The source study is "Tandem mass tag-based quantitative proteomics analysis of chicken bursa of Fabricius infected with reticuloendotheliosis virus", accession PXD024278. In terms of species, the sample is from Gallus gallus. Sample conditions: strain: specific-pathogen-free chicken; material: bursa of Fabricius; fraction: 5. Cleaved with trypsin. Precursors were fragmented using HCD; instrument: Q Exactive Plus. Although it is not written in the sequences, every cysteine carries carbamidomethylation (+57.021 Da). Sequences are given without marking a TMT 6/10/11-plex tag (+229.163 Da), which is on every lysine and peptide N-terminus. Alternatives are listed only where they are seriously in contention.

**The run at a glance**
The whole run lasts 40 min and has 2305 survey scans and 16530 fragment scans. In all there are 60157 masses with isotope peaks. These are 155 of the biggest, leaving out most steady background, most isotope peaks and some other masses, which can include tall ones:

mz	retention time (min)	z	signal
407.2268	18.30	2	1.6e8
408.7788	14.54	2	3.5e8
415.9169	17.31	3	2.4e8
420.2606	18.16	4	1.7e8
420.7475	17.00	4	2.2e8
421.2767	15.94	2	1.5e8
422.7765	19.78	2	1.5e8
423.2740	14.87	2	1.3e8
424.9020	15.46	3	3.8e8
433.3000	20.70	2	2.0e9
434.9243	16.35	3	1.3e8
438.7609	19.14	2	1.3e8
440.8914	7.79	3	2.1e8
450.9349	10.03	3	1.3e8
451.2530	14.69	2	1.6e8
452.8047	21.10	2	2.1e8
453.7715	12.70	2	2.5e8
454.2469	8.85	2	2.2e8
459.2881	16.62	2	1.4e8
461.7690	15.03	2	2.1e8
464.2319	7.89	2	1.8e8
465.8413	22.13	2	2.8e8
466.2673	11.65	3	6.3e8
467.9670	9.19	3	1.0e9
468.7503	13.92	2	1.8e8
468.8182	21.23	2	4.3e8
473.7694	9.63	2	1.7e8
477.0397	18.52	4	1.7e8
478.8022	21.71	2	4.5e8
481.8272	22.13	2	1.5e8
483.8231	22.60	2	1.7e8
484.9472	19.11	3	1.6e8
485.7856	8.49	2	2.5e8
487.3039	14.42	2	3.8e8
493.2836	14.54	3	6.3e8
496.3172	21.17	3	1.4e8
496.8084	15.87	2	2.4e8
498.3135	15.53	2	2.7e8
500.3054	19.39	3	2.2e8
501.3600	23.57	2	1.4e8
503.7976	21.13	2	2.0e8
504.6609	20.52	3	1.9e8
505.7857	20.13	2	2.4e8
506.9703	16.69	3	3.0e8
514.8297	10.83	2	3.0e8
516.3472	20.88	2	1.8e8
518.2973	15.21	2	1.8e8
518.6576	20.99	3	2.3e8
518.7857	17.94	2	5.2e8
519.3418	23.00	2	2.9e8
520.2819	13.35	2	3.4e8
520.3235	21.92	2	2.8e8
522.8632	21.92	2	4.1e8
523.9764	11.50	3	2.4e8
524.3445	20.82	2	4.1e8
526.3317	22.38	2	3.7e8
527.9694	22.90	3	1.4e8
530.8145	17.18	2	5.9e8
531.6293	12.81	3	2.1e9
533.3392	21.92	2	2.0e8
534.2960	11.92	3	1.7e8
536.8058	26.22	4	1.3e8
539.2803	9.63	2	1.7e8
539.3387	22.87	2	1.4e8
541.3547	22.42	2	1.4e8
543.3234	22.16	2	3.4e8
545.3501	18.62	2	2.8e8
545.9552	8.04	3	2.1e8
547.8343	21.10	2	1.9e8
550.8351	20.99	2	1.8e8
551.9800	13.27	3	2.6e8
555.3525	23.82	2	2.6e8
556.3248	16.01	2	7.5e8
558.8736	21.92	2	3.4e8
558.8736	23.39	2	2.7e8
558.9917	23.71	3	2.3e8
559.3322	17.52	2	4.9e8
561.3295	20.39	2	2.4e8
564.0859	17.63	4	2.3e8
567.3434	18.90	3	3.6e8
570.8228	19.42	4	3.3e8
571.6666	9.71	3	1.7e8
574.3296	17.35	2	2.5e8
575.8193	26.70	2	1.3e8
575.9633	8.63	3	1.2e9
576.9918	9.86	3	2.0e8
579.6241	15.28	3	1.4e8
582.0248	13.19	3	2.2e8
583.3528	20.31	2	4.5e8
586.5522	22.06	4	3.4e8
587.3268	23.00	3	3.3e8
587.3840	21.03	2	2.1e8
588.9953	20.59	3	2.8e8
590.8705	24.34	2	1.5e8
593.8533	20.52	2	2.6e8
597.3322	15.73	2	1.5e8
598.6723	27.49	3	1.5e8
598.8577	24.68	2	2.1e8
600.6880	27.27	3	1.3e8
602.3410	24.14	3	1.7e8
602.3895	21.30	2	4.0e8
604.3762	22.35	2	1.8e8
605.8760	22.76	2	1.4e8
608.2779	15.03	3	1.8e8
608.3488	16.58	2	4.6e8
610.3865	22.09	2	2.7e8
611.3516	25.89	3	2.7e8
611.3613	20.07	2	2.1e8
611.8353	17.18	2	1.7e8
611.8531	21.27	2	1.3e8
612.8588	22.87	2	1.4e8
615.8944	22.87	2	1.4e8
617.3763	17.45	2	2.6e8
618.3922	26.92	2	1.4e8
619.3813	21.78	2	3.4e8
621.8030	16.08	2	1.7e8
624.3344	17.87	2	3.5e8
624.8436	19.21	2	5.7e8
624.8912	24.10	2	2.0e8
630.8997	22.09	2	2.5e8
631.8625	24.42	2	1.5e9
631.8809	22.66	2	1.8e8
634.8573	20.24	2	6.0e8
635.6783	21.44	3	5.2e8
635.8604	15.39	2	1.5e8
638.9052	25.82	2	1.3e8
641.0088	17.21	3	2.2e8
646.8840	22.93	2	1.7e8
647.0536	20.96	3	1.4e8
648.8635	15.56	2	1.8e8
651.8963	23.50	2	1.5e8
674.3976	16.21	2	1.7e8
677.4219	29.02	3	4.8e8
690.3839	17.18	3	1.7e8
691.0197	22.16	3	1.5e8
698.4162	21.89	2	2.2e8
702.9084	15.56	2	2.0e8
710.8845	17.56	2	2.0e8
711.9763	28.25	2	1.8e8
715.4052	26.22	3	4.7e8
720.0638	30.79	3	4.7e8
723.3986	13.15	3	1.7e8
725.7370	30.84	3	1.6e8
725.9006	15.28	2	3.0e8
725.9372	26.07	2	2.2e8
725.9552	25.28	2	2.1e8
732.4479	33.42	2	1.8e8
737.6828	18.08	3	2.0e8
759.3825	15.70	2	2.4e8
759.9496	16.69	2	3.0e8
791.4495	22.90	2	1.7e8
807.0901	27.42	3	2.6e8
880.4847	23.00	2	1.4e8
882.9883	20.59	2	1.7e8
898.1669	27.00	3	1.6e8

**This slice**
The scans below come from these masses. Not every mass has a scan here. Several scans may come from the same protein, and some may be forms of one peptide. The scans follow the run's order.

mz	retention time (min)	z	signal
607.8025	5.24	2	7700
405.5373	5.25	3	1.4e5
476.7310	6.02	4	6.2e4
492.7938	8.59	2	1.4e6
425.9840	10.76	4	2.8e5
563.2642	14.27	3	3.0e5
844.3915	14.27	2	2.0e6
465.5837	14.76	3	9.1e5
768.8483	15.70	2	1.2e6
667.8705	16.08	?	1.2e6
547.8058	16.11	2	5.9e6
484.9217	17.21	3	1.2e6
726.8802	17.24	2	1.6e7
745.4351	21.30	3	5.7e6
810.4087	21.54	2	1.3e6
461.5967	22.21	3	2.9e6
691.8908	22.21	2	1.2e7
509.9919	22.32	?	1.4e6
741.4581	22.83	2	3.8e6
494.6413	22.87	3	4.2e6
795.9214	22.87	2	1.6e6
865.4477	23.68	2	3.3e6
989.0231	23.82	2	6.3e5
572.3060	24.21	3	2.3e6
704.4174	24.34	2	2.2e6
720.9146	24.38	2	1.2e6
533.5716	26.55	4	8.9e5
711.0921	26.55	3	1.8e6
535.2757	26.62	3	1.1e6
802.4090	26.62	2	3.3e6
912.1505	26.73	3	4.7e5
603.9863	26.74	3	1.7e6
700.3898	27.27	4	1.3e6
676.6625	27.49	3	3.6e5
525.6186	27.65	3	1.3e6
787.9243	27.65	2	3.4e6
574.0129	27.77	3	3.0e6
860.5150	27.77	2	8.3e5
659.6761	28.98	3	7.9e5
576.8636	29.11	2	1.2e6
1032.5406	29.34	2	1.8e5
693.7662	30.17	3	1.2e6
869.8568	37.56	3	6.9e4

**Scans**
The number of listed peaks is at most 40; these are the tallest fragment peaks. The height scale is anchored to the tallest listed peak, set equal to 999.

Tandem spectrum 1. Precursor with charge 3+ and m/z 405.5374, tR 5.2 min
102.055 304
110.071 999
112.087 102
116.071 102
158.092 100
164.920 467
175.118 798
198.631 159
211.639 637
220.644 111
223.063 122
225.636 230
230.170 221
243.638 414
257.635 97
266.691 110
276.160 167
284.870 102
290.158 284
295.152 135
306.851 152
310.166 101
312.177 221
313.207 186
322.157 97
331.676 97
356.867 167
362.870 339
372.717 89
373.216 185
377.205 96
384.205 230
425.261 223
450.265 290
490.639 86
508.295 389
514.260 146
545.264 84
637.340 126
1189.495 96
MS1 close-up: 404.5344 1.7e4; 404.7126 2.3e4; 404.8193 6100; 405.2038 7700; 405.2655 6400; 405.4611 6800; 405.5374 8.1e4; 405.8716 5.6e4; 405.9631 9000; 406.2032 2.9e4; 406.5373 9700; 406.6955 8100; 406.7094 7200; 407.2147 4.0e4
Interpreted peaks: y1+ = 175.118, y2+ = 312.177, y3+ = 425.261, b1+ = 377.205, b2+ = 514.260, b2++ = 257.635, b3++ = 322.157, y1-NH3+ = 158.092, y2-NH3+ = 295.152, y4-CH4SO+ = 508.295, y5-CH4SO+ = 637.340, b2-CH4SO+ = 450.265, p-CH4SO+++ = 384.205, immonium E = 102.055, immonium H = 110.071, immonium R-NH3 = 112.087, intact tag = 230.170
Peptide: M(ox)HEM(ox)LHR, probability 99%
Protein: AP-3 complex subunit beta (AP3B1, A0A8V0YIV3)

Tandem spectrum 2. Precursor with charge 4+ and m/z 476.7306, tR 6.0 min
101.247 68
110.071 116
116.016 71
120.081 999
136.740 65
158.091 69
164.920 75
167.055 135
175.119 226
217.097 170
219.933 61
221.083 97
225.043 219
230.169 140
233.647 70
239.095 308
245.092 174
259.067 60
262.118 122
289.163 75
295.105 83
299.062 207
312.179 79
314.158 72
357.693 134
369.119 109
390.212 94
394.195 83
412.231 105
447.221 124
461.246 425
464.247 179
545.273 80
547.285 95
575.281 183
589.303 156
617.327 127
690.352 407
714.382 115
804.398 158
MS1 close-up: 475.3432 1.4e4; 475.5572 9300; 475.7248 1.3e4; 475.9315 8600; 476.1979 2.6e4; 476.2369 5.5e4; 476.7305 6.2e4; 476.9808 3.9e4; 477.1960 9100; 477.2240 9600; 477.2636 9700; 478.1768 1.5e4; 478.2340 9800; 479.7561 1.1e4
Interpreted peaks: y1+ = 175.119, y2+ = 312.179, y5+ = 617.327, y6+ = 714.382, y6++ = 357.693, b2+ = 447.221, b3+ = 575.281, y1-NH3+ = 158.091, a3+ = 547.285, immonium H = 110.071, intact tag = 230.169
Peptide: GCQPGSTGESPPAHHR, probability 85%
Protein: Leucine rich repeat containing 75A (LRRC75A, A0A8V1ALM7)

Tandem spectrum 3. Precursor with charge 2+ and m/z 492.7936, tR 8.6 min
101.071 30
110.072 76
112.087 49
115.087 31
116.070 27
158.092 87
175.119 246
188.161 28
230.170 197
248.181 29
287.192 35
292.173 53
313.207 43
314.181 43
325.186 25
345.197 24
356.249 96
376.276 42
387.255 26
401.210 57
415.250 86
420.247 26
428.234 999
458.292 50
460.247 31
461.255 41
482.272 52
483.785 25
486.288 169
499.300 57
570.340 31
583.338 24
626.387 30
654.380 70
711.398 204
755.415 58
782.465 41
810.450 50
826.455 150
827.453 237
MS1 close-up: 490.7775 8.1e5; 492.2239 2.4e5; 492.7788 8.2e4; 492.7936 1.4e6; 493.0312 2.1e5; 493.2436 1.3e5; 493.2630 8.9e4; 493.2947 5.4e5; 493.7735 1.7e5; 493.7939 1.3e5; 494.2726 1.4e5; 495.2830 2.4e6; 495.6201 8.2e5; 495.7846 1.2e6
Interpreted peaks: y1+ = 175.119, y5+ = 499.300, y6+ = 570.340, b1+ = 287.192, b2+ = 415.250, b3+ = 486.288, b4+ = 583.338, b5+ = 654.380, b6+ = 711.398, y1-NH3+ = 158.092, y3-NH3+ = 314.181, y5-NH3+ = 482.272, a2+ = 387.255, a3+ = 458.292, a5+ = 626.387, p-H2O++ = 483.785, internal PAGV = 325.186, immonium Q = 101.071, immonium R-NH3 = 112.087, intact tag = 230.170
Peptide: GQAPAGVR, probability 99%
Protein: Peroxisomal membrane protein PEX14-like KPWE domain-containing protein (A0A8V0Z2E7)

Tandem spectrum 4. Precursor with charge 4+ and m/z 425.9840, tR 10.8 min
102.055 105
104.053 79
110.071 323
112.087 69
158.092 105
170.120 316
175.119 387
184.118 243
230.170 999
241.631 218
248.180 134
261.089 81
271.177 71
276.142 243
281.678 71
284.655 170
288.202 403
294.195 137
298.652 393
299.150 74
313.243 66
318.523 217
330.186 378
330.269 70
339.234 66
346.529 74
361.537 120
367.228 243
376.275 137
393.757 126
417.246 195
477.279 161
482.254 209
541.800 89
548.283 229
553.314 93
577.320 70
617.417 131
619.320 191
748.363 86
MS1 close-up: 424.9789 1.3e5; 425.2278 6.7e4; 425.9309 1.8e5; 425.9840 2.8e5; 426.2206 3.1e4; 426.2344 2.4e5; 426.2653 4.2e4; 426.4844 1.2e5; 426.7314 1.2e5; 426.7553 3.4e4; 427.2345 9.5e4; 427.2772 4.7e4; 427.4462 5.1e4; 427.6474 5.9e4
Interpreted peaks: y1+ = 175.119, y2+ = 288.202, y3+ = 417.246, y4+ = 548.283, y5+ = 619.320, y6+ = 748.363, y7++ = 553.314, b1+ = 367.228, b1++ = 184.118, b2+ = 482.254, b2++ = 241.631, b3++ = 298.652, b4++ = 477.279, b4+++ = 318.523, b5++ = 541.800, b5+++ = 361.537, b6++ = 577.320, y1-NH3+ = 158.092, y2-NH3+ = 271.177, a1+ = 339.234, internal ME = 261.089, immonium E = 102.055, immonium M = 104.053, immonium H = 110.071, immonium R-NH3 = 112.087, intact tag = 230.170
Peptide: HDNKEAMEIR, probability 99%
Protein: 6-phosphofructo-2-kinase/fructose-2,6-bisphosphatase 2 (PFKFB2, A0A8V1AI32)

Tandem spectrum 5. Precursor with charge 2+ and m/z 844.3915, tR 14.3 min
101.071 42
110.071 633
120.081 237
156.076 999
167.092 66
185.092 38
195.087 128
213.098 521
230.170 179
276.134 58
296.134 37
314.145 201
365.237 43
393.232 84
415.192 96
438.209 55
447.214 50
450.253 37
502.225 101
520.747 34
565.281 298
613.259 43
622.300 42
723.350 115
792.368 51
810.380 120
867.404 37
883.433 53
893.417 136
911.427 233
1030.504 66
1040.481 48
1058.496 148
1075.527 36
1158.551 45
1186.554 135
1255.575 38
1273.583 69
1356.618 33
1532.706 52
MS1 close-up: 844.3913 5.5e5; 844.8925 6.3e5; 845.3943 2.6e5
Interpreted peaks: y1+ = 156.076, y2+ = 213.098, y3+ = 314.145, y4+ = 415.192, y5+ = 502.225, b1+ = 393.232, b2+ = 450.253, b3+ = 565.281, b4+ = 622.300, b5+ = 723.350, b6+ = 810.380, b7+ = 911.427, b8+ = 1058.496, b9+ = 1186.554, b10+ = 1273.583, b13+ = 1532.706, y2-H2O+ = 195.087, y3-H2O+ = 296.134, y6-NH3+ = 613.259, b6-H2O+ = 792.368, b7-H2O+ = 893.417, b8-H2O+ = 1040.481, b10-H2O+ = 1255.575, b11-H2O+ = 1356.618, a1+ = 365.237, a7+ = 883.433, a8+ = 1030.504, internal FQ = 276.134, immonium Q = 101.071, immonium H = 110.071, immonium F = 120.081, intact tag = 230.170
Peptide: YGDGTSTFQSTTGH, probability 99%
Protein: Heterogeneous nuclear ribonucleoprotein H1 (HNRNPH1, A0A8V0YJ12)

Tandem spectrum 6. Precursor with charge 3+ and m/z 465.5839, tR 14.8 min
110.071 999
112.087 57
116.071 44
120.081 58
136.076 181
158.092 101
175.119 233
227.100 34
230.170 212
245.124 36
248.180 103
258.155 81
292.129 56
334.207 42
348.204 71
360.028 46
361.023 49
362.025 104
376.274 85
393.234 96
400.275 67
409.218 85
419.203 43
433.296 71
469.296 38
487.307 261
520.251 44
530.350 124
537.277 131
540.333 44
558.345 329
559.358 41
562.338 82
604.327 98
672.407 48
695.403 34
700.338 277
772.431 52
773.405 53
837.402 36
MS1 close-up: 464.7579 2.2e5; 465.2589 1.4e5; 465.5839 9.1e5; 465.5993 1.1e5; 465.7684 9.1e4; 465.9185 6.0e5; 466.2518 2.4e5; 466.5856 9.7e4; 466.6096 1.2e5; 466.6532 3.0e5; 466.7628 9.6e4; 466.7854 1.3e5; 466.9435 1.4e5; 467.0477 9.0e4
Interpreted peaks: y1+ = 175.119, y3+ = 409.218, y4+ = 537.277, y5+ = 700.338, y6+ = 837.402, y6++ = 419.203, b2+ = 400.275, b3+ = 487.307, b4+ = 558.345, b5+ = 695.403, b5++ = 348.204, y1-NH3+ = 158.092, y2-NH3+ = 245.124, y4-NH3+ = 520.251, b3-H2O+ = 469.296, b4-H2O+ = 540.333, a4+ = 530.350, internal YQ = 292.129, immonium H = 110.071, immonium R-NH3 = 112.087, immonium F = 120.081, immonium Y = 136.076, intact tag = 230.170
Peptide: GLSAHYQFSR, probability 99%
Protein: AP-3 complex subunit beta (AP3B1, A0A8V0YIV3)

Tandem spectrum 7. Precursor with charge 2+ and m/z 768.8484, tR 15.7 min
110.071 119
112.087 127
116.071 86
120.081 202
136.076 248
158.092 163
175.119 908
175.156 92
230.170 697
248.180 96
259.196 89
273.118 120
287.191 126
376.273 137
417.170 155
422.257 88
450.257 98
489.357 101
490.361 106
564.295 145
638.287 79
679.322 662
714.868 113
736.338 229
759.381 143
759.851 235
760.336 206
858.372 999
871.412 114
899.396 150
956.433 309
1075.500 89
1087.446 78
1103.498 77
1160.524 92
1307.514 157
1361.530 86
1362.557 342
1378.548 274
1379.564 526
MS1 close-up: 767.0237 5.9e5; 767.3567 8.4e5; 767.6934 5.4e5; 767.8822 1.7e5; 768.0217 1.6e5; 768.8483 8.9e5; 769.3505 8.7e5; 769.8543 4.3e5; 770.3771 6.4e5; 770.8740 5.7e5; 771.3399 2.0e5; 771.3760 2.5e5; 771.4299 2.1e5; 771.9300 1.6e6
Interpreted peaks: y1+ = 175.119, y6+ = 638.287, y8+ = 858.372, y10+ = 1087.446, b1+ = 287.191, b2+ = 450.257, b3+ = 564.295, b4+ = 679.322, b5+ = 736.338, b6+ = 899.396, b7+ = 956.433, b8+ = 1103.498, b9+ = 1160.524, b11+ = 1362.557, y1-NH3+ = 158.092, y2-NH3+ = 273.118, y4-NH3+ = 417.170, a1+ = 259.196, a2+ = 422.257, a6+ = 871.412, a8+ = 1075.500, p-H2O++ = 759.851, p-NH3++ = 760.336, immonium R-NH3 = 112.087, immonium F = 120.081, immonium Y = 136.076, intact tag = 230.170
Peptide: GYNDGYGFGSDR, probability 99%
Protein: Heterogeneous nuclear ribonucleoprotein H1 (HNRNPH1, A0A8V0YJ12)

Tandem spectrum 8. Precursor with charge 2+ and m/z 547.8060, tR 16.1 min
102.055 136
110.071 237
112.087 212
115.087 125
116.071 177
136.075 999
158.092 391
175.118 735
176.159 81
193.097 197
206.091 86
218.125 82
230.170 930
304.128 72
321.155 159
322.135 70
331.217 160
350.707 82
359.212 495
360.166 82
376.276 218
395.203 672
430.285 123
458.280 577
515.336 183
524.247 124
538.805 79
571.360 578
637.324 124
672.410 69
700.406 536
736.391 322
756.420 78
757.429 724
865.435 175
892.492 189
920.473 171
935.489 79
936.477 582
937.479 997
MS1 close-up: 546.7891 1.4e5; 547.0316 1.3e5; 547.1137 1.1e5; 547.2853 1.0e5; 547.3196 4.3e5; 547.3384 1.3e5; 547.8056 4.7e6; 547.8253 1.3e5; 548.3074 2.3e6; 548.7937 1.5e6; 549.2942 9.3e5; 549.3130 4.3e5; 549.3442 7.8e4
Interpreted peaks: y1+ = 175.118, y3+ = 395.203, y4+ = 524.247, y5+ = 637.324, y6+ = 736.391, b1+ = 359.212, b2+ = 458.280, b3+ = 571.360, b4+ = 700.406, b5+ = 757.429, y1-NH3+ = 158.092, y2-NH3+ = 321.155, a1+ = 331.217, a2+ = 430.285, a4+ = 672.410, p-H2O++ = 538.805, immonium E = 102.055, immonium R-NH3 = 112.087, immonium Y = 136.075, intact tag = 230.170
Peptide: EVLEGYR, probability 70%; EVIEGYR, probability 30%
Protein: Transforming acidic coiled-coil-containing protein C-terminal domain-containing protein (RCJMB04_5e11, Q5ZLP9)

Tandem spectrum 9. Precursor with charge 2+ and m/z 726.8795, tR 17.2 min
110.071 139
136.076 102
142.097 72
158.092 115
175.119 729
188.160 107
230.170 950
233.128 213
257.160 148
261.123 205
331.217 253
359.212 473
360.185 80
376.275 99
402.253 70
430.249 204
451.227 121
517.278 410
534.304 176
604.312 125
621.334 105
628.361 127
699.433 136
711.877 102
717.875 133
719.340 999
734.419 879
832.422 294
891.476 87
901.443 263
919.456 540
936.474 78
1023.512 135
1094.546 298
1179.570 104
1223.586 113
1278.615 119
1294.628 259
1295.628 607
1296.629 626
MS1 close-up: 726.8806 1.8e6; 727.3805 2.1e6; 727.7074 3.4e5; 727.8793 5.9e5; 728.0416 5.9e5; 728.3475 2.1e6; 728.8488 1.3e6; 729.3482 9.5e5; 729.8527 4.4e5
Interpreted peaks: y1+ = 175.119, y4+ = 534.304, y5+ = 621.334, y6+ = 734.419, y8+ = 936.474, y9+ = 1023.512, y10+ = 1094.546, b1+ = 359.212, b2+ = 430.249, b3+ = 517.278, b4+ = 604.312, b5+ = 719.340, b6+ = 832.422, b7+ = 919.456, b9+ = 1179.570, y1-NH3+ = 158.092, y2-NH3+ = 257.160, b7-H2O+ = 901.443, a1+ = 331.217, a2+ = 402.253, p-H2O++ = 717.875, internal PY-CO = 233.128, internal PY = 261.123, immonium Y = 136.076, intact tag = 230.170
Peptide: EASSDLSPYVR, probability 99%
Protein: AP-3 complex subunit beta (AP3B1, A0A8V0YIV3)

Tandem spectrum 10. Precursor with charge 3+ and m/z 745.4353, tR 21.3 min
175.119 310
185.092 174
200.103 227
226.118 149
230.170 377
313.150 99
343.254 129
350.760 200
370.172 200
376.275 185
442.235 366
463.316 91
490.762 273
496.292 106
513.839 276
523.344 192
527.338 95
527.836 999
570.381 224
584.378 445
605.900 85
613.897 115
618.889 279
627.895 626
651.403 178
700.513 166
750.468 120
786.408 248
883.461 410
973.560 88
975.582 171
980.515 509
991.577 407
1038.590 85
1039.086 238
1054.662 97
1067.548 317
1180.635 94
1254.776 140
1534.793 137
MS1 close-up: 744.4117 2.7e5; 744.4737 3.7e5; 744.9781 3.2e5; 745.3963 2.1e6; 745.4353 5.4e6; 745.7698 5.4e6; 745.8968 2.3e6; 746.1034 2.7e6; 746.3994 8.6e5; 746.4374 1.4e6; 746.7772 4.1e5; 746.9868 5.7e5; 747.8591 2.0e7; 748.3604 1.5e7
Interpreted peaks: y1+ = 175.119, y7+ = 786.408, y8+ = 883.461, y8++ = 442.235, y9+ = 980.515, y9++ = 490.762, y10+ = 1067.548, y11+ = 1180.635, y14+ = 1534.793, b1+ = 343.254, b2+ = 700.513, b2++ = 350.760, b4++ = 463.316, b5+ = 1054.662, b5++ = 527.836, b6++ = 584.378, b7+ = 1254.776, b7++ = 627.895, b7-H2O++ = 618.889, internal SP = 185.092, internal PQ = 226.118, intact tag = 230.170
Peptide: IKPQEISPPPTANLDR, probability 99%
Protein: Focal adhesion kinase 1 (PTK2, Q00944)

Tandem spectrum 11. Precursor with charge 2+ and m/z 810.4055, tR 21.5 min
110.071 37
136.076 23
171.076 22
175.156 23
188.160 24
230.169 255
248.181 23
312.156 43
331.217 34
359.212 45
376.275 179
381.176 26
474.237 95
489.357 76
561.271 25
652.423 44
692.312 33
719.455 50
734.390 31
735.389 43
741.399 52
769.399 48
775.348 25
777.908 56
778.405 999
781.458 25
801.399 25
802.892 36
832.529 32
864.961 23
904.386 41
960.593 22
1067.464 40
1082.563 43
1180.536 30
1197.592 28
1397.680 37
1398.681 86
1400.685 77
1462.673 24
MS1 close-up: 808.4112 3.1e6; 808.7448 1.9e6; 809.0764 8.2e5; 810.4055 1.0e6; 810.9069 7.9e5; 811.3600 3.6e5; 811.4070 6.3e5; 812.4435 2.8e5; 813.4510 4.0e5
Interpreted peaks: y1+ = 376.275, y2+ = 489.357, y3+ = 652.423, y4+ = 781.458, b1+ = 359.212, b2+ = 474.237, b3+ = 561.271, b4+ = 692.312, y8-CH4SO+ = 1197.592, b5-CH4SO+ = 775.348, b6-CH4SO+ = 904.386, b8-CH4SO+ = 1180.536, a1+ = 331.217, p-CH4SO++ = 778.405, p-H2O++ = 801.399, immonium Y = 136.076, intact tag = 230.169
Peptide: EDSMM(ox)EYLK, probability 95%
Protein: Radixin (RDX, Q9PU45)

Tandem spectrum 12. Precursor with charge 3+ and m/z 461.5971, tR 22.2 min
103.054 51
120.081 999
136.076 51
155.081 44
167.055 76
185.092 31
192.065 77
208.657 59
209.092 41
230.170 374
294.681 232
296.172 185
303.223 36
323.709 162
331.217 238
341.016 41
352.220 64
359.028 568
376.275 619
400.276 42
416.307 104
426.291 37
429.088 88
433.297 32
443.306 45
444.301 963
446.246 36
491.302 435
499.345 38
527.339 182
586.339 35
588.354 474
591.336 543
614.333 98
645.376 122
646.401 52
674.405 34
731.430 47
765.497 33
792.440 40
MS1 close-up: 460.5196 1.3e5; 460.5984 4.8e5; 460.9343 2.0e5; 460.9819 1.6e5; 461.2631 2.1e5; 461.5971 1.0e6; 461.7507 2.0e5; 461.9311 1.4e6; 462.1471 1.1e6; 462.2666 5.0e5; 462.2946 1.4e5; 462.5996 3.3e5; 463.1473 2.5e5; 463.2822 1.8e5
Interpreted peaks: y1+ = 376.275, y2+ = 491.302, y3+ = 588.354, y3++ = 294.681, y4+ = 645.376, y5+ = 792.440, b1+ = 331.217, b2+ = 444.301, b3+ = 591.336, b2-H2O+ = 426.291, b3-CH4SO+ = 527.339, b4-CH4SO+ = 674.405, b5-CH4SO+ = 731.430, a1+ = 303.223, a2+ = 416.307, internal GP = 155.081, immonium F = 120.081, intact tag = 230.170
Peptide: TIM(ox)FGPDK, probability 99%
Protein: Calnexin (CANX, A0A8V0YS98)

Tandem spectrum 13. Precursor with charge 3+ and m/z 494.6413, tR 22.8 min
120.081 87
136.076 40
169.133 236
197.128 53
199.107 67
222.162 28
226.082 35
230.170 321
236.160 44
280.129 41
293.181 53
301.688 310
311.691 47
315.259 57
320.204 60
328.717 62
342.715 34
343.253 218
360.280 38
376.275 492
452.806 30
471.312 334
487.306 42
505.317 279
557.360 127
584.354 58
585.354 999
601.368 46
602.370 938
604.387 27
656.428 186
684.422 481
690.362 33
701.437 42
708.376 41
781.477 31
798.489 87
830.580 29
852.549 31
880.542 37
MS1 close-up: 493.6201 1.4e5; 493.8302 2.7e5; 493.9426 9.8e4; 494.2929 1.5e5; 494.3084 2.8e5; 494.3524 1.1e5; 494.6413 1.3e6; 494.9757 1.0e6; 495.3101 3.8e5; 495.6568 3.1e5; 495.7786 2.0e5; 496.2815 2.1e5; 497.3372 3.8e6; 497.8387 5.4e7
Interpreted peaks: y1+ = 376.275, y2+ = 505.317, y3+ = 602.370, y3++ = 301.688, y4+ = 701.437, y5+ = 798.489, b1+ = 343.253, b2+ = 471.312, b3+ = 585.354, b4+ = 684.422, b5+ = 781.477, b6+ = 880.542, y2-H2O+ = 487.306, y3-H2O+ = 584.354, a1+ = 315.259, a3+ = 557.360, a4+ = 656.428, a6+ = 852.549, internal VP-CO = 169.133, internal VP = 197.128, intact tag = 230.170
Peptide: LQNVPVPEK, probability 99%
Protein: Transforming acidic coiled-coil-containing protein C-terminal domain-containing protein (RCJMB04_5e11, Q5ZLP9)

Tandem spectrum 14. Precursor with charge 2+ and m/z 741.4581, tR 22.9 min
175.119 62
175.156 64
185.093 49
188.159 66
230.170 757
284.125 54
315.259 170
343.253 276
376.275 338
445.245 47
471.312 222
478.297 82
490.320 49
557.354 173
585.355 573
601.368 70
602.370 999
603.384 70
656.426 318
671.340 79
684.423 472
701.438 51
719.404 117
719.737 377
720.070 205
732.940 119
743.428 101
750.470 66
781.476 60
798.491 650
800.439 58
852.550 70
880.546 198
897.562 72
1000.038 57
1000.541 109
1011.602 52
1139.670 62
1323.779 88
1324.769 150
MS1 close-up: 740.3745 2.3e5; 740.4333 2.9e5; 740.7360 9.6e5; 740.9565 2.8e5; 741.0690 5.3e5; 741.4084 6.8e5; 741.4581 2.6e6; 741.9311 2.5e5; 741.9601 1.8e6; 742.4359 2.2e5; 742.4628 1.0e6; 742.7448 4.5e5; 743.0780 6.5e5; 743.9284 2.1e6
Same neutral mass as scan 13, at another charge and at about the same time. Recurring here: that scan's b3+, b4+, b5+, b6+, y1+, y3+, y4+ and y5+.
Interpreted peaks: y1+ = 376.275, y3+ = 602.370, y4+ = 701.438, y5+ = 798.491, y6+ = 897.562, y7+ = 1011.602, y8+ = 1139.670, b1+ = 343.253, b2+ = 471.312, b3+ = 585.355, b4+ = 684.423, b5+ = 781.476, b6+ = 880.546, a1+ = 315.259, a3+ = 557.354, a4+ = 656.426, a6+ = 852.550, p-NH3++ = 732.940, intact tag = 230.170
Peptide: LQNVPVPEK, probability 99%
Protein: Transforming acidic coiled-coil-containing protein C-terminal domain-containing protein (RCJMB04_5e11, Q5ZLP9)

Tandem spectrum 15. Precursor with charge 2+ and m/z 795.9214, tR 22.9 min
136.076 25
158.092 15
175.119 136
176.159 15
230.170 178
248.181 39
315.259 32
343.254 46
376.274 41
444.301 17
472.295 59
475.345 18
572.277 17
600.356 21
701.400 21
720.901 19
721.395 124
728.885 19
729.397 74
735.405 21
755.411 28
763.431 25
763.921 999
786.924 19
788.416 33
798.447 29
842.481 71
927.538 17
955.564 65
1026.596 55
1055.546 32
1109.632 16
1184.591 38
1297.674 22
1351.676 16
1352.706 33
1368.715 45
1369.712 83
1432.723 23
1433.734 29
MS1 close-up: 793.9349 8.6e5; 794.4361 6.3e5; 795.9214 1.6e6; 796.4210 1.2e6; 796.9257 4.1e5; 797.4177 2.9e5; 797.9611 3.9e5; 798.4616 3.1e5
Interpreted peaks: y1+ = 175.119, b1+ = 343.254, b2+ = 472.295, b3+ = 600.356, b4+ = 729.397, b5+ = 842.481, b6+ = 955.564, b7+ = 1026.596, y1-NH3+ = 158.092, y5-CH4SO+ = 572.277, y7-CH4SO+ = 798.447, y9-CH4SO+ = 1055.546, y10-CH4SO+ = 1184.591, b8-CH4SO+ = 1109.632, a1+ = 315.259, a2+ = 444.301, a4+ = 701.400, p-CH4SO++ = 763.921, intact tag = 230.170
Peptide: LEQELLAM(ox)QDR, probability 99%
Protein: Synemin (Q90662)

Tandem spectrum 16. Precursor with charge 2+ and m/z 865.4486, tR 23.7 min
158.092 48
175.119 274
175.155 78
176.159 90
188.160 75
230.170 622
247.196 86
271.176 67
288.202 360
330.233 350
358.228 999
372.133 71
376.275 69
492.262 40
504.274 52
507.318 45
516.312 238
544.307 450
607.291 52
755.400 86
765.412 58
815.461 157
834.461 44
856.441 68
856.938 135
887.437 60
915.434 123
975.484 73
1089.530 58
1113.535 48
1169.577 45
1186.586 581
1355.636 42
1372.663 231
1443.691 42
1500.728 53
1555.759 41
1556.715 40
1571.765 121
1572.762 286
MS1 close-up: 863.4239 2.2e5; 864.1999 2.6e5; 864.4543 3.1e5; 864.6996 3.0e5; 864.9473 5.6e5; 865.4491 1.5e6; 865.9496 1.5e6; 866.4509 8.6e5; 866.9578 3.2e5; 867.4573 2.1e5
Interpreted peaks: y1+ = 175.119, y2+ = 288.202, y4+ = 504.274, y7+ = 815.461, y8+ = 975.484, y9+ = 1089.530, y10+ = 1186.586, y11+ = 1372.663, b1+ = 358.228, b2+ = 544.307, b4+ = 755.400, b5+ = 915.434, b7+ = 1113.535, b11+ = 1555.759, y1-NH3+ = 158.092, y2-NH3+ = 271.176, y11-NH3+ = 1355.636, a1+ = 330.233, a2+ = 516.312, a5+ = 887.437, p-H2O++ = 856.441, p-NH3++ = 856.938, internal PNC = 372.133, intact tag = 230.170
Peptide: QWPNCPTISEIR, probability 99%
Protein: Cathepsin B (CTSB, P43233)

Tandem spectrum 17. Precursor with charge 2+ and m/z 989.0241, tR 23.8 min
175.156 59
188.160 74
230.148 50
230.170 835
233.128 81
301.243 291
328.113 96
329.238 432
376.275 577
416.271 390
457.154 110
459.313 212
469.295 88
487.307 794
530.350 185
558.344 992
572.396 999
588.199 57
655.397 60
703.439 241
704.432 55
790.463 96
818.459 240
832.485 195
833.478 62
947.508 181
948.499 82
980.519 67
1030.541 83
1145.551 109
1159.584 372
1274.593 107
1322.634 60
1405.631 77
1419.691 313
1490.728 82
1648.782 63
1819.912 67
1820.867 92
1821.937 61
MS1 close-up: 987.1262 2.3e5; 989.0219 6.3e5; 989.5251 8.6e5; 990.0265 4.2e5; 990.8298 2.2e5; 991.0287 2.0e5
Interpreted peaks: y1+ = 376.275, y3+ = 572.396, y4+ = 703.439, y5+ = 832.485, y6+ = 947.508, y8+ = 1159.584, y9+ = 1322.634, y10+ = 1419.691, y11+ = 1490.728, y13+ = 1648.782, b1+ = 329.238, b2+ = 416.271, b3+ = 487.307, b4+ = 558.344, b5+ = 655.397, b6+ = 818.459, b8+ = 1030.541, b9+ = 1145.551, b10+ = 1274.593, b11+ = 1405.631, b3-H2O+ = 469.295, a1+ = 301.243, a3+ = 459.313, a4+ = 530.350, a6+ = 790.463, p-NH3++ = 980.519, internal PDD = 328.113, internal PDDE = 457.154, internal PDDEM = 588.199, intact tag = 230.170
Peptide: VSAAPYPDDEMPVK, probability 99%
Protein: Transforming acidic coiled-coil-containing protein C-terminal domain-containing protein (RCJMB04_5e11, Q5ZLP9)

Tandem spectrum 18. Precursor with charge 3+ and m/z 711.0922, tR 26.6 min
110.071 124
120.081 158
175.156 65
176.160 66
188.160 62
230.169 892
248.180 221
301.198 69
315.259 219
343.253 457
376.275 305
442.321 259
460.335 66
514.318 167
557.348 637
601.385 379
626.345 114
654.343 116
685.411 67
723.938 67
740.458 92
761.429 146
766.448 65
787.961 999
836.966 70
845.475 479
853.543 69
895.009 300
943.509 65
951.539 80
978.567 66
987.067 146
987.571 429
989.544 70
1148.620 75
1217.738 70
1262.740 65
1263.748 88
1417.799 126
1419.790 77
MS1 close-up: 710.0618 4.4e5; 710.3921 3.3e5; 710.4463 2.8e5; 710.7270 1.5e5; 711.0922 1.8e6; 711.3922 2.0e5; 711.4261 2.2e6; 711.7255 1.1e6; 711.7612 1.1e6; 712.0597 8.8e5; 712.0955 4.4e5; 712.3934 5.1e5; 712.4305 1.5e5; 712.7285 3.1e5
Interpreted peaks: y1+ = 376.275, y3+ = 601.385, y3++ = 301.198, y10++ = 723.938, y12++ = 787.961, y13++ = 845.475, y14++ = 895.009, b1+ = 343.253, b2+ = 442.321, b3+ = 557.348, b5+ = 685.411, b9+ = 1148.620, y4-NH3+ = 740.458, y5-NH3+ = 853.543, y13-NH3++ = 836.966, a1+ = 315.259, immonium F = 120.081, intact tag = 230.169
Peptide: LVN(deam)GATQSFIIRPQK, probability 99%
Protein: Focal adhesion kinase 1 (PTK2, Q00944)

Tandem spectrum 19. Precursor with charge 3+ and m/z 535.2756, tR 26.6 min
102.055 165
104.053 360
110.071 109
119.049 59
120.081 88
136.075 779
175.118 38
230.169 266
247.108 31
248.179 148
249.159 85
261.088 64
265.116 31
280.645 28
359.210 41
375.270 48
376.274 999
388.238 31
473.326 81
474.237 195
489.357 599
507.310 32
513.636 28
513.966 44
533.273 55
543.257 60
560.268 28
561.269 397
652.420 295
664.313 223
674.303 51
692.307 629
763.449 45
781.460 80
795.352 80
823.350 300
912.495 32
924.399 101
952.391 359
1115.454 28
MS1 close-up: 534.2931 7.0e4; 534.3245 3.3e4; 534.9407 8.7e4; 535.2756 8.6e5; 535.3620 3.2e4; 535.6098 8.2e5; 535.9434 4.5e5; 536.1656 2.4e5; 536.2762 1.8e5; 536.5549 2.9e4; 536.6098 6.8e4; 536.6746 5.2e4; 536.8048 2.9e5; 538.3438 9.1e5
Against scan 11, this peptide measures about 15.99 Da lighter. Shared peaks include that scan's b1+, b2+, b3+, b4+, y1+, y2+, y3+ and y4+.
Interpreted peaks: y1+ = 376.274, y2+ = 489.357, y3+ = 652.420, y4+ = 781.460, y5+ = 912.495, b1+ = 359.210, b2+ = 474.237, b3+ = 561.269, b4+ = 692.307, b5+ = 823.350, b6+ = 952.391, b7+ = 1115.454, y4-H2O+ = 763.449, b3-H2O+ = 543.257, b4-H2O+ = 674.303, a3+ = 533.273, a4+ = 664.313, a5+ = 795.352, a6+ = 924.399, internal ME = 261.088, immonium E = 102.055, immonium M = 104.053, immonium Y = 136.075, intact tag = 230.169
Peptide: EDSMMEYLK, probability 99%
Protein: Radixin (RDX, Q9PU45)

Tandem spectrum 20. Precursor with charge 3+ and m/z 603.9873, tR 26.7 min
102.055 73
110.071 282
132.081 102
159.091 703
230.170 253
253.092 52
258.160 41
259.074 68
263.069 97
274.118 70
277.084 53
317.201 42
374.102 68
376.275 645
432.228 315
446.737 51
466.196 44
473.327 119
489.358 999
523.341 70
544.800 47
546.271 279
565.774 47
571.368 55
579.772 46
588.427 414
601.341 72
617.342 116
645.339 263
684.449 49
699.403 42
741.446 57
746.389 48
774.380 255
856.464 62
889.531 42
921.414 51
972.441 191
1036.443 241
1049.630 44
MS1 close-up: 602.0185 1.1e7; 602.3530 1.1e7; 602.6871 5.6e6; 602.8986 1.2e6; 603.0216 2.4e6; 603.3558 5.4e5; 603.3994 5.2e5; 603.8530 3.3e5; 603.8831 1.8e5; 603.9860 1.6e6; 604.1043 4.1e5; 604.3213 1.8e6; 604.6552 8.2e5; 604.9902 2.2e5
Interpreted peaks: y1+ = 376.275, y2+ = 489.358, y3+ = 588.427, y5+ = 889.531, b1+ = 317.201, b2+ = 432.228, b3+ = 546.271, b4+ = 645.339, b5+ = 774.380, b6+ = 921.414, b7+ = 1036.443, b7-CH4SO+ = 972.441, a4+ = 617.342, a5+ = 746.389, internal EM(ox)-H2O = 259.074, internal M(ox)D = 263.069, internal EM(ox) = 277.084, immonium E = 102.055, immonium W = 159.091, intact tag = 230.170
Peptide: SN(deam)NVEM(ox)DWVLK, probability 98%
Protein: Heterogeneous nuclear ribonucleoprotein H1 (HNRNPH1, A0A8V0YJ12)

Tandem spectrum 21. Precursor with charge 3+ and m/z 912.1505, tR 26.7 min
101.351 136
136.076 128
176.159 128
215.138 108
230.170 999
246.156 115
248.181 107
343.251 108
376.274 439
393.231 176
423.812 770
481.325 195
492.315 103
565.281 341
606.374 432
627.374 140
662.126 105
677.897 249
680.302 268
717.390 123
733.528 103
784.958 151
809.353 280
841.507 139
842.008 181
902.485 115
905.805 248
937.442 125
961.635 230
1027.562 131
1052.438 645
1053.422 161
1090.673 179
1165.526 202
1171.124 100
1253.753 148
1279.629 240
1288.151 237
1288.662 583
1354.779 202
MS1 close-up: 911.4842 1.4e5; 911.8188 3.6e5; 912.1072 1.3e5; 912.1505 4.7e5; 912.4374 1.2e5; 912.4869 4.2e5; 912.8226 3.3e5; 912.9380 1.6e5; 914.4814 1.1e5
Interpreted peaks: y1+ = 376.274, y2+ = 733.528, y3++ = 423.812, y4+ = 961.635, y4++ = 481.325, y5+ = 1090.673, y6+ = 1253.753, y6++ = 627.374, y7+ = 1354.779, y7++ = 677.897, y9++ = 784.958, y10++ = 841.507, y13++ = 1027.562, y16++ = 1171.124, b1+ = 393.231, b3+ = 565.281, b4+ = 680.302, b5+ = 809.353, b7+ = 1052.438, b8+ = 1165.526, p-H2O+++ = 905.805, internal IT = 215.138, immonium Y = 136.076, intact tag = 230.170, y10++ M+1 = 842.008
Peptide: YGDDEQDITLTYEDLKK selected as M+1, probability 99%
Protein: Synemin (Q90662)

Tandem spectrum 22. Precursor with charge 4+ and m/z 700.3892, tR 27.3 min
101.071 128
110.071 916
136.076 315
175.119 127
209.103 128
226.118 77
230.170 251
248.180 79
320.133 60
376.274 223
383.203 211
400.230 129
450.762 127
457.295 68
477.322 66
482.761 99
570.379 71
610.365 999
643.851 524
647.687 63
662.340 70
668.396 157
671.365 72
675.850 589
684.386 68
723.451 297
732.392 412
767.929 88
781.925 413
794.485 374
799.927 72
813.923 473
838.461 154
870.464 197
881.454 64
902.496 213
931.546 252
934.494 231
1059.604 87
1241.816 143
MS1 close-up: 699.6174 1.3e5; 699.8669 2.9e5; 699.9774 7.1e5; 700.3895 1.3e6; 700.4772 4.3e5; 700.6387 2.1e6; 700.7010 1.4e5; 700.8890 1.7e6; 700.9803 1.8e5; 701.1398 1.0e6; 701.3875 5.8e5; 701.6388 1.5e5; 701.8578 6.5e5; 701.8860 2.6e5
Interpreted peaks: y1+ = 175.119, y3+ = 400.230, y5+ = 610.365, y6+ = 723.451, y7+ = 794.485, y8+ = 931.546, y9+ = 1059.604, b4++ = 482.761, b8++ = 675.850, b9++ = 732.392, b10++ = 813.923, b11++ = 870.464, b12++ = 934.494, y3-NH3+ = 383.203, p-CH4SO++++ = 684.386, internal HA = 209.103, internal PQ = 226.118, immonium Q = 101.071, immonium H = 110.071, immonium Y = 136.076, intact tag = 230.170
Peptide: M(ox)DKDGLTDLYIQHAIPLPQR, probability 99%
Protein: Ashwin (RCJMB04_12m8, Q5ZK74)

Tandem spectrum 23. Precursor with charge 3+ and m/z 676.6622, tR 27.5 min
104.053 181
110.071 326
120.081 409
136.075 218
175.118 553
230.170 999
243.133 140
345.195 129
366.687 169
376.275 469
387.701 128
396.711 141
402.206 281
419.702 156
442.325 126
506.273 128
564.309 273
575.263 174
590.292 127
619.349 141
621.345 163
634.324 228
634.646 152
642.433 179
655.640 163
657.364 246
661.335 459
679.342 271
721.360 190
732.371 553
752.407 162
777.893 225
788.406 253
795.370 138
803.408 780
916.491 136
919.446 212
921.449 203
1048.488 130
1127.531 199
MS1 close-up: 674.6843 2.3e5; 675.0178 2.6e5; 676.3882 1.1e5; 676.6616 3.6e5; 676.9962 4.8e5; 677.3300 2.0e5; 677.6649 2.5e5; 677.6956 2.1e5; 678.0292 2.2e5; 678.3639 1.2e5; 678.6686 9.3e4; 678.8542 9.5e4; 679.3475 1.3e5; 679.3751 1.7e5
Interpreted peaks: y1+ = 175.118, y4+ = 506.273, y5+ = 634.324, y6+ = 721.360, b1+ = 345.195, b4+ = 590.292, b5+ = 661.335, b6+ = 732.371, b7+ = 803.408, b8+ = 916.491, y6-CH4SO+ = 657.364, y7-CH4SO+ = 788.406, y8-CH4SO+ = 919.446, y9-CH4SO+ = 1048.488, immonium M = 104.053, intact tag = 230.170
Peptide: DTSGAAALEMMSQAM(ox)IR, probability 98%
Protein: RNA polymerase II-associated factor 1 homolog (PAF1, A0A8V0XVQ2)

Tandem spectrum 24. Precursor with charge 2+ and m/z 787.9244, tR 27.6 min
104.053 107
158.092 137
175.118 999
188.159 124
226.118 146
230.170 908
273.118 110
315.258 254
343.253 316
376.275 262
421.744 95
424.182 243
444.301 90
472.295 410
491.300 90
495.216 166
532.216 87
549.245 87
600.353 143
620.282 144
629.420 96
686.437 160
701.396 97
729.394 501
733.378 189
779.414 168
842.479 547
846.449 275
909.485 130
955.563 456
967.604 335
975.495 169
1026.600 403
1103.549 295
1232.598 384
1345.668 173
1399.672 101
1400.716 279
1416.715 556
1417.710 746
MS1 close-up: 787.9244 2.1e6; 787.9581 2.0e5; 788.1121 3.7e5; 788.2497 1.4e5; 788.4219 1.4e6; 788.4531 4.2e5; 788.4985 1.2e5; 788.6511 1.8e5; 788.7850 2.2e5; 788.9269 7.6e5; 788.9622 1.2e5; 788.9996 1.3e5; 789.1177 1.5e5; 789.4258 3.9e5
Against scan 15, the neutral mass is about 15.99 Da lighter. The peaks in common include scan 15's b1+, b2+, b3+, b4+, b5+, b6+, b7+ and y1+.
Interpreted peaks: y1+ = 175.118, y4+ = 549.245, y5+ = 620.282, y7+ = 846.449, y8+ = 975.495, y9+ = 1103.549, y10+ = 1232.598, b1+ = 343.253, b2+ = 472.295, b3+ = 600.353, b4+ = 729.394, b5+ = 842.479, b6+ = 955.563, b7+ = 1026.600, b10+ = 1400.716, y1-NH3+ = 158.092, y2-NH3+ = 273.118, y4-NH3+ = 532.216, a1+ = 315.258, a2+ = 444.301, a4+ = 701.396, p-NH3++ = 779.414, immonium M = 104.053, intact tag = 230.170
Peptide: LEQELLAMQDR, probability 99%
Protein: Synemin (Q90662)

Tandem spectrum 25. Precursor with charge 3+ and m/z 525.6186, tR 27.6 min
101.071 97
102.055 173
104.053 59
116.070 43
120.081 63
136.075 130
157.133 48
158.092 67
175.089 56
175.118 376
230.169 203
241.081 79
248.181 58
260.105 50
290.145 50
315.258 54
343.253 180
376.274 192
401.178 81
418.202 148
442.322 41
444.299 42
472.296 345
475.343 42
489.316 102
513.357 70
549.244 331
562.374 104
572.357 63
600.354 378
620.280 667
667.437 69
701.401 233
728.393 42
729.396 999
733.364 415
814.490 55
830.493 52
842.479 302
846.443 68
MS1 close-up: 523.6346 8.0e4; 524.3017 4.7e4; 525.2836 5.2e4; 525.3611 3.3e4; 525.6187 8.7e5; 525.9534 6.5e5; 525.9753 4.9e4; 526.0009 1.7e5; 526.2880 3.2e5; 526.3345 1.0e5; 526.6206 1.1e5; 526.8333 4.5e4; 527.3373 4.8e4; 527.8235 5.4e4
Same neutral mass as scan 24, at another charge and at about the same time. The peaks in common include that scan's b2+, b3+, b4+, b5+, y1+, y4+, y5+ and y7+.
Interpreted peaks: y1+ = 175.118, y2+ = 290.145, y3+ = 418.202, y4+ = 549.244, y5+ = 620.280, y6+ = 733.364, y7+ = 846.443, b1+ = 343.253, b2+ = 472.296, b3+ = 600.354, b4+ = 729.396, b5+ = 842.479, y1-NH3+ = 158.092, y3-NH3+ = 401.178, a1+ = 315.258, a2+ = 444.299, a3+ = 572.357, a4+ = 701.401, a5+ = 814.490, internal MQ = 260.105, immonium Q = 101.071, immonium E = 102.055, immonium M = 104.053, intact tag = 230.169
Peptide: LEQELLAMQDR, probability 99%
Protein: Synemin (Q90662)

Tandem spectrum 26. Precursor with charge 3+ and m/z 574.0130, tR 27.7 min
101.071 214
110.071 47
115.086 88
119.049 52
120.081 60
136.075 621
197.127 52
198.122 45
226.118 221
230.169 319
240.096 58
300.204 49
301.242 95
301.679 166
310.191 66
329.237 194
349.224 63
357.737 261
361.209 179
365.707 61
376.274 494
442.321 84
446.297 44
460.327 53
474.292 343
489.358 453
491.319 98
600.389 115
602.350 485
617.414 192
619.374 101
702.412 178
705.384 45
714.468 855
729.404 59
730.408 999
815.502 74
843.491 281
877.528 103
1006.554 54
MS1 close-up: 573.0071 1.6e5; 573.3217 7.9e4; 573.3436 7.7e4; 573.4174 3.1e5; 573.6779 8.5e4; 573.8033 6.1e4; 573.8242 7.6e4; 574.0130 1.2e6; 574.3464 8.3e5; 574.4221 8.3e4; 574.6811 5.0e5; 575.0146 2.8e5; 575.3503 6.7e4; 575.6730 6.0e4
Interpreted peaks: y1+ = 376.274, y2+ = 489.358, y3+ = 617.414, y4+ = 714.468, y4++ = 357.737, y5+ = 877.528, b1+ = 361.209, b2+ = 474.292, b3+ = 602.350, b4+ = 730.408, b5+ = 843.491, b6+ = 1006.554, y3-NH3+ = 600.389, y4-NH3++ = 349.224, a2+ = 446.297, a4+ = 702.412, a5+ = 815.502, internal PQ-CO = 198.122, internal PQ = 226.118, immonium Q = 101.071, immonium Y = 136.075, intact tag = 230.169
Peptide: MIQQIYPQIK, probability 99%
Protein: 3-hydroxyisobutyryl-CoA hydrolase, mitochondrial (HIBCH, Q5ZJ60)

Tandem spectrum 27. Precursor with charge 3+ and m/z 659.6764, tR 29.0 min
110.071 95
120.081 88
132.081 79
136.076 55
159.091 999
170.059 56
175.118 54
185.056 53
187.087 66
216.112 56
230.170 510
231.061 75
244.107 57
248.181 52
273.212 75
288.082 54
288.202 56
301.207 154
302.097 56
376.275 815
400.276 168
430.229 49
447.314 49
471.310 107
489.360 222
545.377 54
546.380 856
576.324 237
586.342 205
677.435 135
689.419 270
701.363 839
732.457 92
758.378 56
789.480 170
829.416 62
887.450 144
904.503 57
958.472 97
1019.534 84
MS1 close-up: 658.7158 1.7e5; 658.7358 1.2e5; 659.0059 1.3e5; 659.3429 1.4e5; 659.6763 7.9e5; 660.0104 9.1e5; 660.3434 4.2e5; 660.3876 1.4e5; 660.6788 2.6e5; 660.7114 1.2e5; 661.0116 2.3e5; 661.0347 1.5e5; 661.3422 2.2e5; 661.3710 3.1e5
Interpreted peaks: y1+ = 376.275, y2+ = 489.360, y3+ = 546.380, y4+ = 732.457, y5+ = 789.480, y6+ = 904.503, y7+ = 1019.534, b1+ = 301.207, b2+ = 400.276, b3+ = 471.310, b4+ = 586.342, b5+ = 701.363, b6+ = 887.450, b7+ = 958.472, a1+ = 273.212, internal GW-CO = 216.112, internal DD = 231.061, internal GW = 244.107, internal N(deam)DG = 288.082, internal ADD = 302.097, immonium W = 159.091, intact tag = 230.170
Peptide: AVADDWAN(deam)DGWGLK, probability 90%
Protein: Calnexin (CANX, A0A8V0YS98)

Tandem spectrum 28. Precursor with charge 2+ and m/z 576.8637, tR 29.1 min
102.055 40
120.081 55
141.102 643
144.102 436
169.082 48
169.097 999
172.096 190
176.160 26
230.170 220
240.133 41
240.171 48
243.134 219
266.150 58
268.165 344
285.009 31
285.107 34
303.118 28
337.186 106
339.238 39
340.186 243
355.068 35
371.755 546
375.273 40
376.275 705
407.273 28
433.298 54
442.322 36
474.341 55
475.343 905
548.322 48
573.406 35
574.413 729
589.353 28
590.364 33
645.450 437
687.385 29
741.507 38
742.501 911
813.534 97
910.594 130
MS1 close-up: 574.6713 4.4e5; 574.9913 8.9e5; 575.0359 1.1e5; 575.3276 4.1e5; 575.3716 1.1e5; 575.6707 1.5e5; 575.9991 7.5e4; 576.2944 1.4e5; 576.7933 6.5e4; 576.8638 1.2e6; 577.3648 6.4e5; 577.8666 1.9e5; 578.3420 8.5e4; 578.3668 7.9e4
Interpreted peaks: none made
Peptide: unassigned

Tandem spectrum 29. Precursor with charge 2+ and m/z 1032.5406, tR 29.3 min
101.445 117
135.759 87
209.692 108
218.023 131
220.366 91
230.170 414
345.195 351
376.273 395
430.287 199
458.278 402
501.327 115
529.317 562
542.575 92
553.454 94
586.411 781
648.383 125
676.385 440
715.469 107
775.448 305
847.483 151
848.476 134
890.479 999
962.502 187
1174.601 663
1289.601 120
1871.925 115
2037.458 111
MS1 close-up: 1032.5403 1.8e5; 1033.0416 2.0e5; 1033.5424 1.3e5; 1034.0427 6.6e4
Interpreted peaks: y1+ = 376.273, y3+ = 586.411, y5+ = 847.483, y6+ = 962.502, y8+ = 1174.601, y9+ = 1289.601, b1+ = 345.195, b2+ = 458.278, b3+ = 529.317, b4+ = 676.385, b5+ = 775.448, b6+ = 890.479, a2+ = 430.287, a3+ = 501.327, intact tag = 230.170
Peptide: DLAFVDPDDCTPLK, probability 99%
Protein: Metal transporter (CNNM4, A0A8V0ZES4)

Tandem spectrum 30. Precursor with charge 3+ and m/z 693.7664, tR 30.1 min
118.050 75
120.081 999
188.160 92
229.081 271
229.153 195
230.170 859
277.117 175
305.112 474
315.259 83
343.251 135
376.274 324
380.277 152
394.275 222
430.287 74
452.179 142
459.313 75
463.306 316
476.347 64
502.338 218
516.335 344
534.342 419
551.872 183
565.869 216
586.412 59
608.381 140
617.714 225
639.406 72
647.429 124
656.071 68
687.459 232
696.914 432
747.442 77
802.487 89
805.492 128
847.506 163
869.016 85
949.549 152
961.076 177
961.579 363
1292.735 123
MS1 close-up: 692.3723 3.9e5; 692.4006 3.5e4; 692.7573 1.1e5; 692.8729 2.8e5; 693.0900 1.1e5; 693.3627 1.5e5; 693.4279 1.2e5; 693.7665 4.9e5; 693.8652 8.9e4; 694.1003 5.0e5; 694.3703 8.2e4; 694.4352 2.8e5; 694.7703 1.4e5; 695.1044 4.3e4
Interpreted peaks: y2+ = 229.153, y3+ = 586.412, y4+ = 687.459, y5+ = 802.487, y6+ = 949.549, y9+ = 1292.735, y11++ = 869.016, b1+ = 343.251, b2+ = 430.287, b3++ = 394.275, b5++ = 516.335, b6++ = 565.869, b7++ = 639.406, b8++ = 696.914, b9++ = 747.442, a1+ = 315.259, internal TK = 459.313, immonium F = 120.081, intact tag = 230.170
Peptide: LSKPFVFDTKPL, probability 99%
Protein: Calnexin (CANX, A0A8V0YS98)

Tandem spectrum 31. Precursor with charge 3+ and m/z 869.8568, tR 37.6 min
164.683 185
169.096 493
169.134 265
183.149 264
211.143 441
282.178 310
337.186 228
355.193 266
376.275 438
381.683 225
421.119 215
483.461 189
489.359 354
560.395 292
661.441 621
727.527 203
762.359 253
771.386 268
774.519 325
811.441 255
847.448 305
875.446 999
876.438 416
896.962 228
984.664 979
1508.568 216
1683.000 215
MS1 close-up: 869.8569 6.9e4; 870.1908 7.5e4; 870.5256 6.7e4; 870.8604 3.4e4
Interpreted peaks: y1+ = 376.275, y2+ = 489.359, y3+ = 560.395, y4+ = 661.441, y5+ = 774.519, y7+ = 984.664, b5+ = 762.359, b6+ = 875.446, a6+ = 847.448, internal PA = 169.096, internal LP-CO = 183.149, internal LP = 211.143, internal PAI = 282.178, internal PVGT = 355.193
Peptide: AQEM(ox)GLPVGTPAILPIITALK, probability 90%
Protein: Zinc phosphodiesterase ELAC protein 2 (ELAC2, A0A8V1ANQ0)

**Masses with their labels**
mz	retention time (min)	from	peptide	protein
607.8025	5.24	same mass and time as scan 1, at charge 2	M(ox)HEM(ox)LHR	AP3B1
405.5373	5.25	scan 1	M(ox)HEM(ox)LHR	AP3B1
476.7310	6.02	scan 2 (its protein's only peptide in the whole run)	GCQPGSTGESPPAHHR	LRRC75A (rests on one peptide)
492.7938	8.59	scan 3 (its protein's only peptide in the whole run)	GQAPAGVR	Peroxisomal membrane protein PEX14-like KPWE domain-containing protein (A0A8V0Z2E7) (rests on one peptide)
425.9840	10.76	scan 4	HDNKEAMEIR	PFKFB2
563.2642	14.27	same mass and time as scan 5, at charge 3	YGDGTSTFQSTTGH	HNRNPH1
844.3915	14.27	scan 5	YGDGTSTFQSTTGH	HNRNPH1
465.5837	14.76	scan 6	GLSAHYQFSR	AP3B1
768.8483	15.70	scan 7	GYNDGYGFGSDR	HNRNPH1
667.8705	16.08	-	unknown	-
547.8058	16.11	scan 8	EVLEGYR (I or L uncertain)	Transforming acidic coiled-coil-containing protein C-terminal domain-containing protein (Q5ZLP9)
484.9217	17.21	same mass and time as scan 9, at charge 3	EASSDLSPYVR	AP3B1
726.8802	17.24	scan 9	EASSDLSPYVR	AP3B1
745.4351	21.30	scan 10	IKPQEISPPPTANLDR	PTK2
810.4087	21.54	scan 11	EDSMM(ox)EYLK	RDX
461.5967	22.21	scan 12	TIM(ox)FGPDK	CANX
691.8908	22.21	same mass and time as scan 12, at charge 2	TIM(ox)FGPDK	CANX
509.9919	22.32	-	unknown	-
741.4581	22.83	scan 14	LQNVPVPEK	Transforming acidic coiled-coil-containing protein C-terminal domain-containing protein (Q5ZLP9)
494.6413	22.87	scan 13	LQNVPVPEK	Transforming acidic coiled-coil-containing protein C-terminal domain-containing protein (Q5ZLP9)
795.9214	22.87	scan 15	LEQELLAM(ox)QDR	Synemin (Q90662)
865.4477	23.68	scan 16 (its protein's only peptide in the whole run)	QWPNCPTISEIR	CTSB (rests on one peptide)
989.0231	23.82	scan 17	VSAAPYPDDEMPVK	Transforming acidic coiled-coil-containing protein C-terminal domain-containing protein (Q5ZLP9)
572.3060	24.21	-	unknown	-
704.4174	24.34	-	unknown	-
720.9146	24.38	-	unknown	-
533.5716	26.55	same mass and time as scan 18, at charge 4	LVN(deam)GATQSFIIRPQK	PTK2
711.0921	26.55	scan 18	LVN(deam)GATQSFIIRPQK	PTK2
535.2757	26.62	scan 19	EDSMMEYLK	RDX
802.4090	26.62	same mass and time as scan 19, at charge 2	EDSMMEYLK	RDX
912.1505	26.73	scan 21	YGDDEQDITLTYEDLKK selected as M+1	Synemin (Q90662)
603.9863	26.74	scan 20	SN(deam)NVEM(ox)DWVLK	HNRNPH1
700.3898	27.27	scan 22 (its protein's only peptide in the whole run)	M(ox)DKDGLTDLYIQHAIPLPQR	RCJMB04_12m8 (rests on one peptide)
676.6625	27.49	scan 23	DTSGAAALEMMSQAM(ox)IR	PAF1
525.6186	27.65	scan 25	LEQELLAMQDR	Synemin (Q90662)
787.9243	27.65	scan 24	LEQELLAMQDR	Synemin (Q90662)
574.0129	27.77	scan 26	MIQQIYPQIK	HIBCH
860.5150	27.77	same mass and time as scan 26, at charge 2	MIQQIYPQIK	HIBCH
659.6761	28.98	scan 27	AVADDWAN(deam)DGWGLK	CANX
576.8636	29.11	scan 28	unknown	-
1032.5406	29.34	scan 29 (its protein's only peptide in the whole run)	DLAFVDPDDCTPLK	CNNM4 (rests on one peptide)
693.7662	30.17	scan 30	LSKPFVFDTKPL	CANX
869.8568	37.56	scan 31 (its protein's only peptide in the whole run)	AQEM(ox)GLPVGTPAILPIITALK	ELAC2 (rests on one peptide)

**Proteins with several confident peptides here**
- Scans 1, 6 and 9: 3 peptides of AP-3 complex subunit beta (AP3B1, A0A8V0YIV3). These scans cover residues 171-181, 889-895 and 900-909 of its 1113 residues.
- Scans 5, 7 and 20: 3 peptides of Heterogeneous nuclear ribonucleoprotein H1 (HNRNPH1, A0A8V0YJ12). These scans cover residues 138-148, 298-309 and 328-341 of its 528 residues.
- Scans 8, 13, 14 and 17: 3 peptides of Transforming acidic coiled-coil-containing protein C-terminal domain-containing protein (RCJMB04_5e11, Q5ZLP9). These scans cover residues 126-139, 278-286 and 785-791 of its 890 residues.
- Scans 10 and 18: 2 peptides of Focal adhesion kinase 1 (PTK2, Q00944). These scans cover residues 350-364 and 905-920 of its 1053 residues.
- Scans 12, 27 and 30: 3 peptides of Calnexin (CANX, A0A8V0YS98). These scans cover residues 138-149, 187-194 and 446-459 of its 599 residues.
- Scans 15, 21, 24 and 25: 2 peptides of Synemin (Q90662). These scans cover residues 243-253 and 842-858 of its 1604 residues.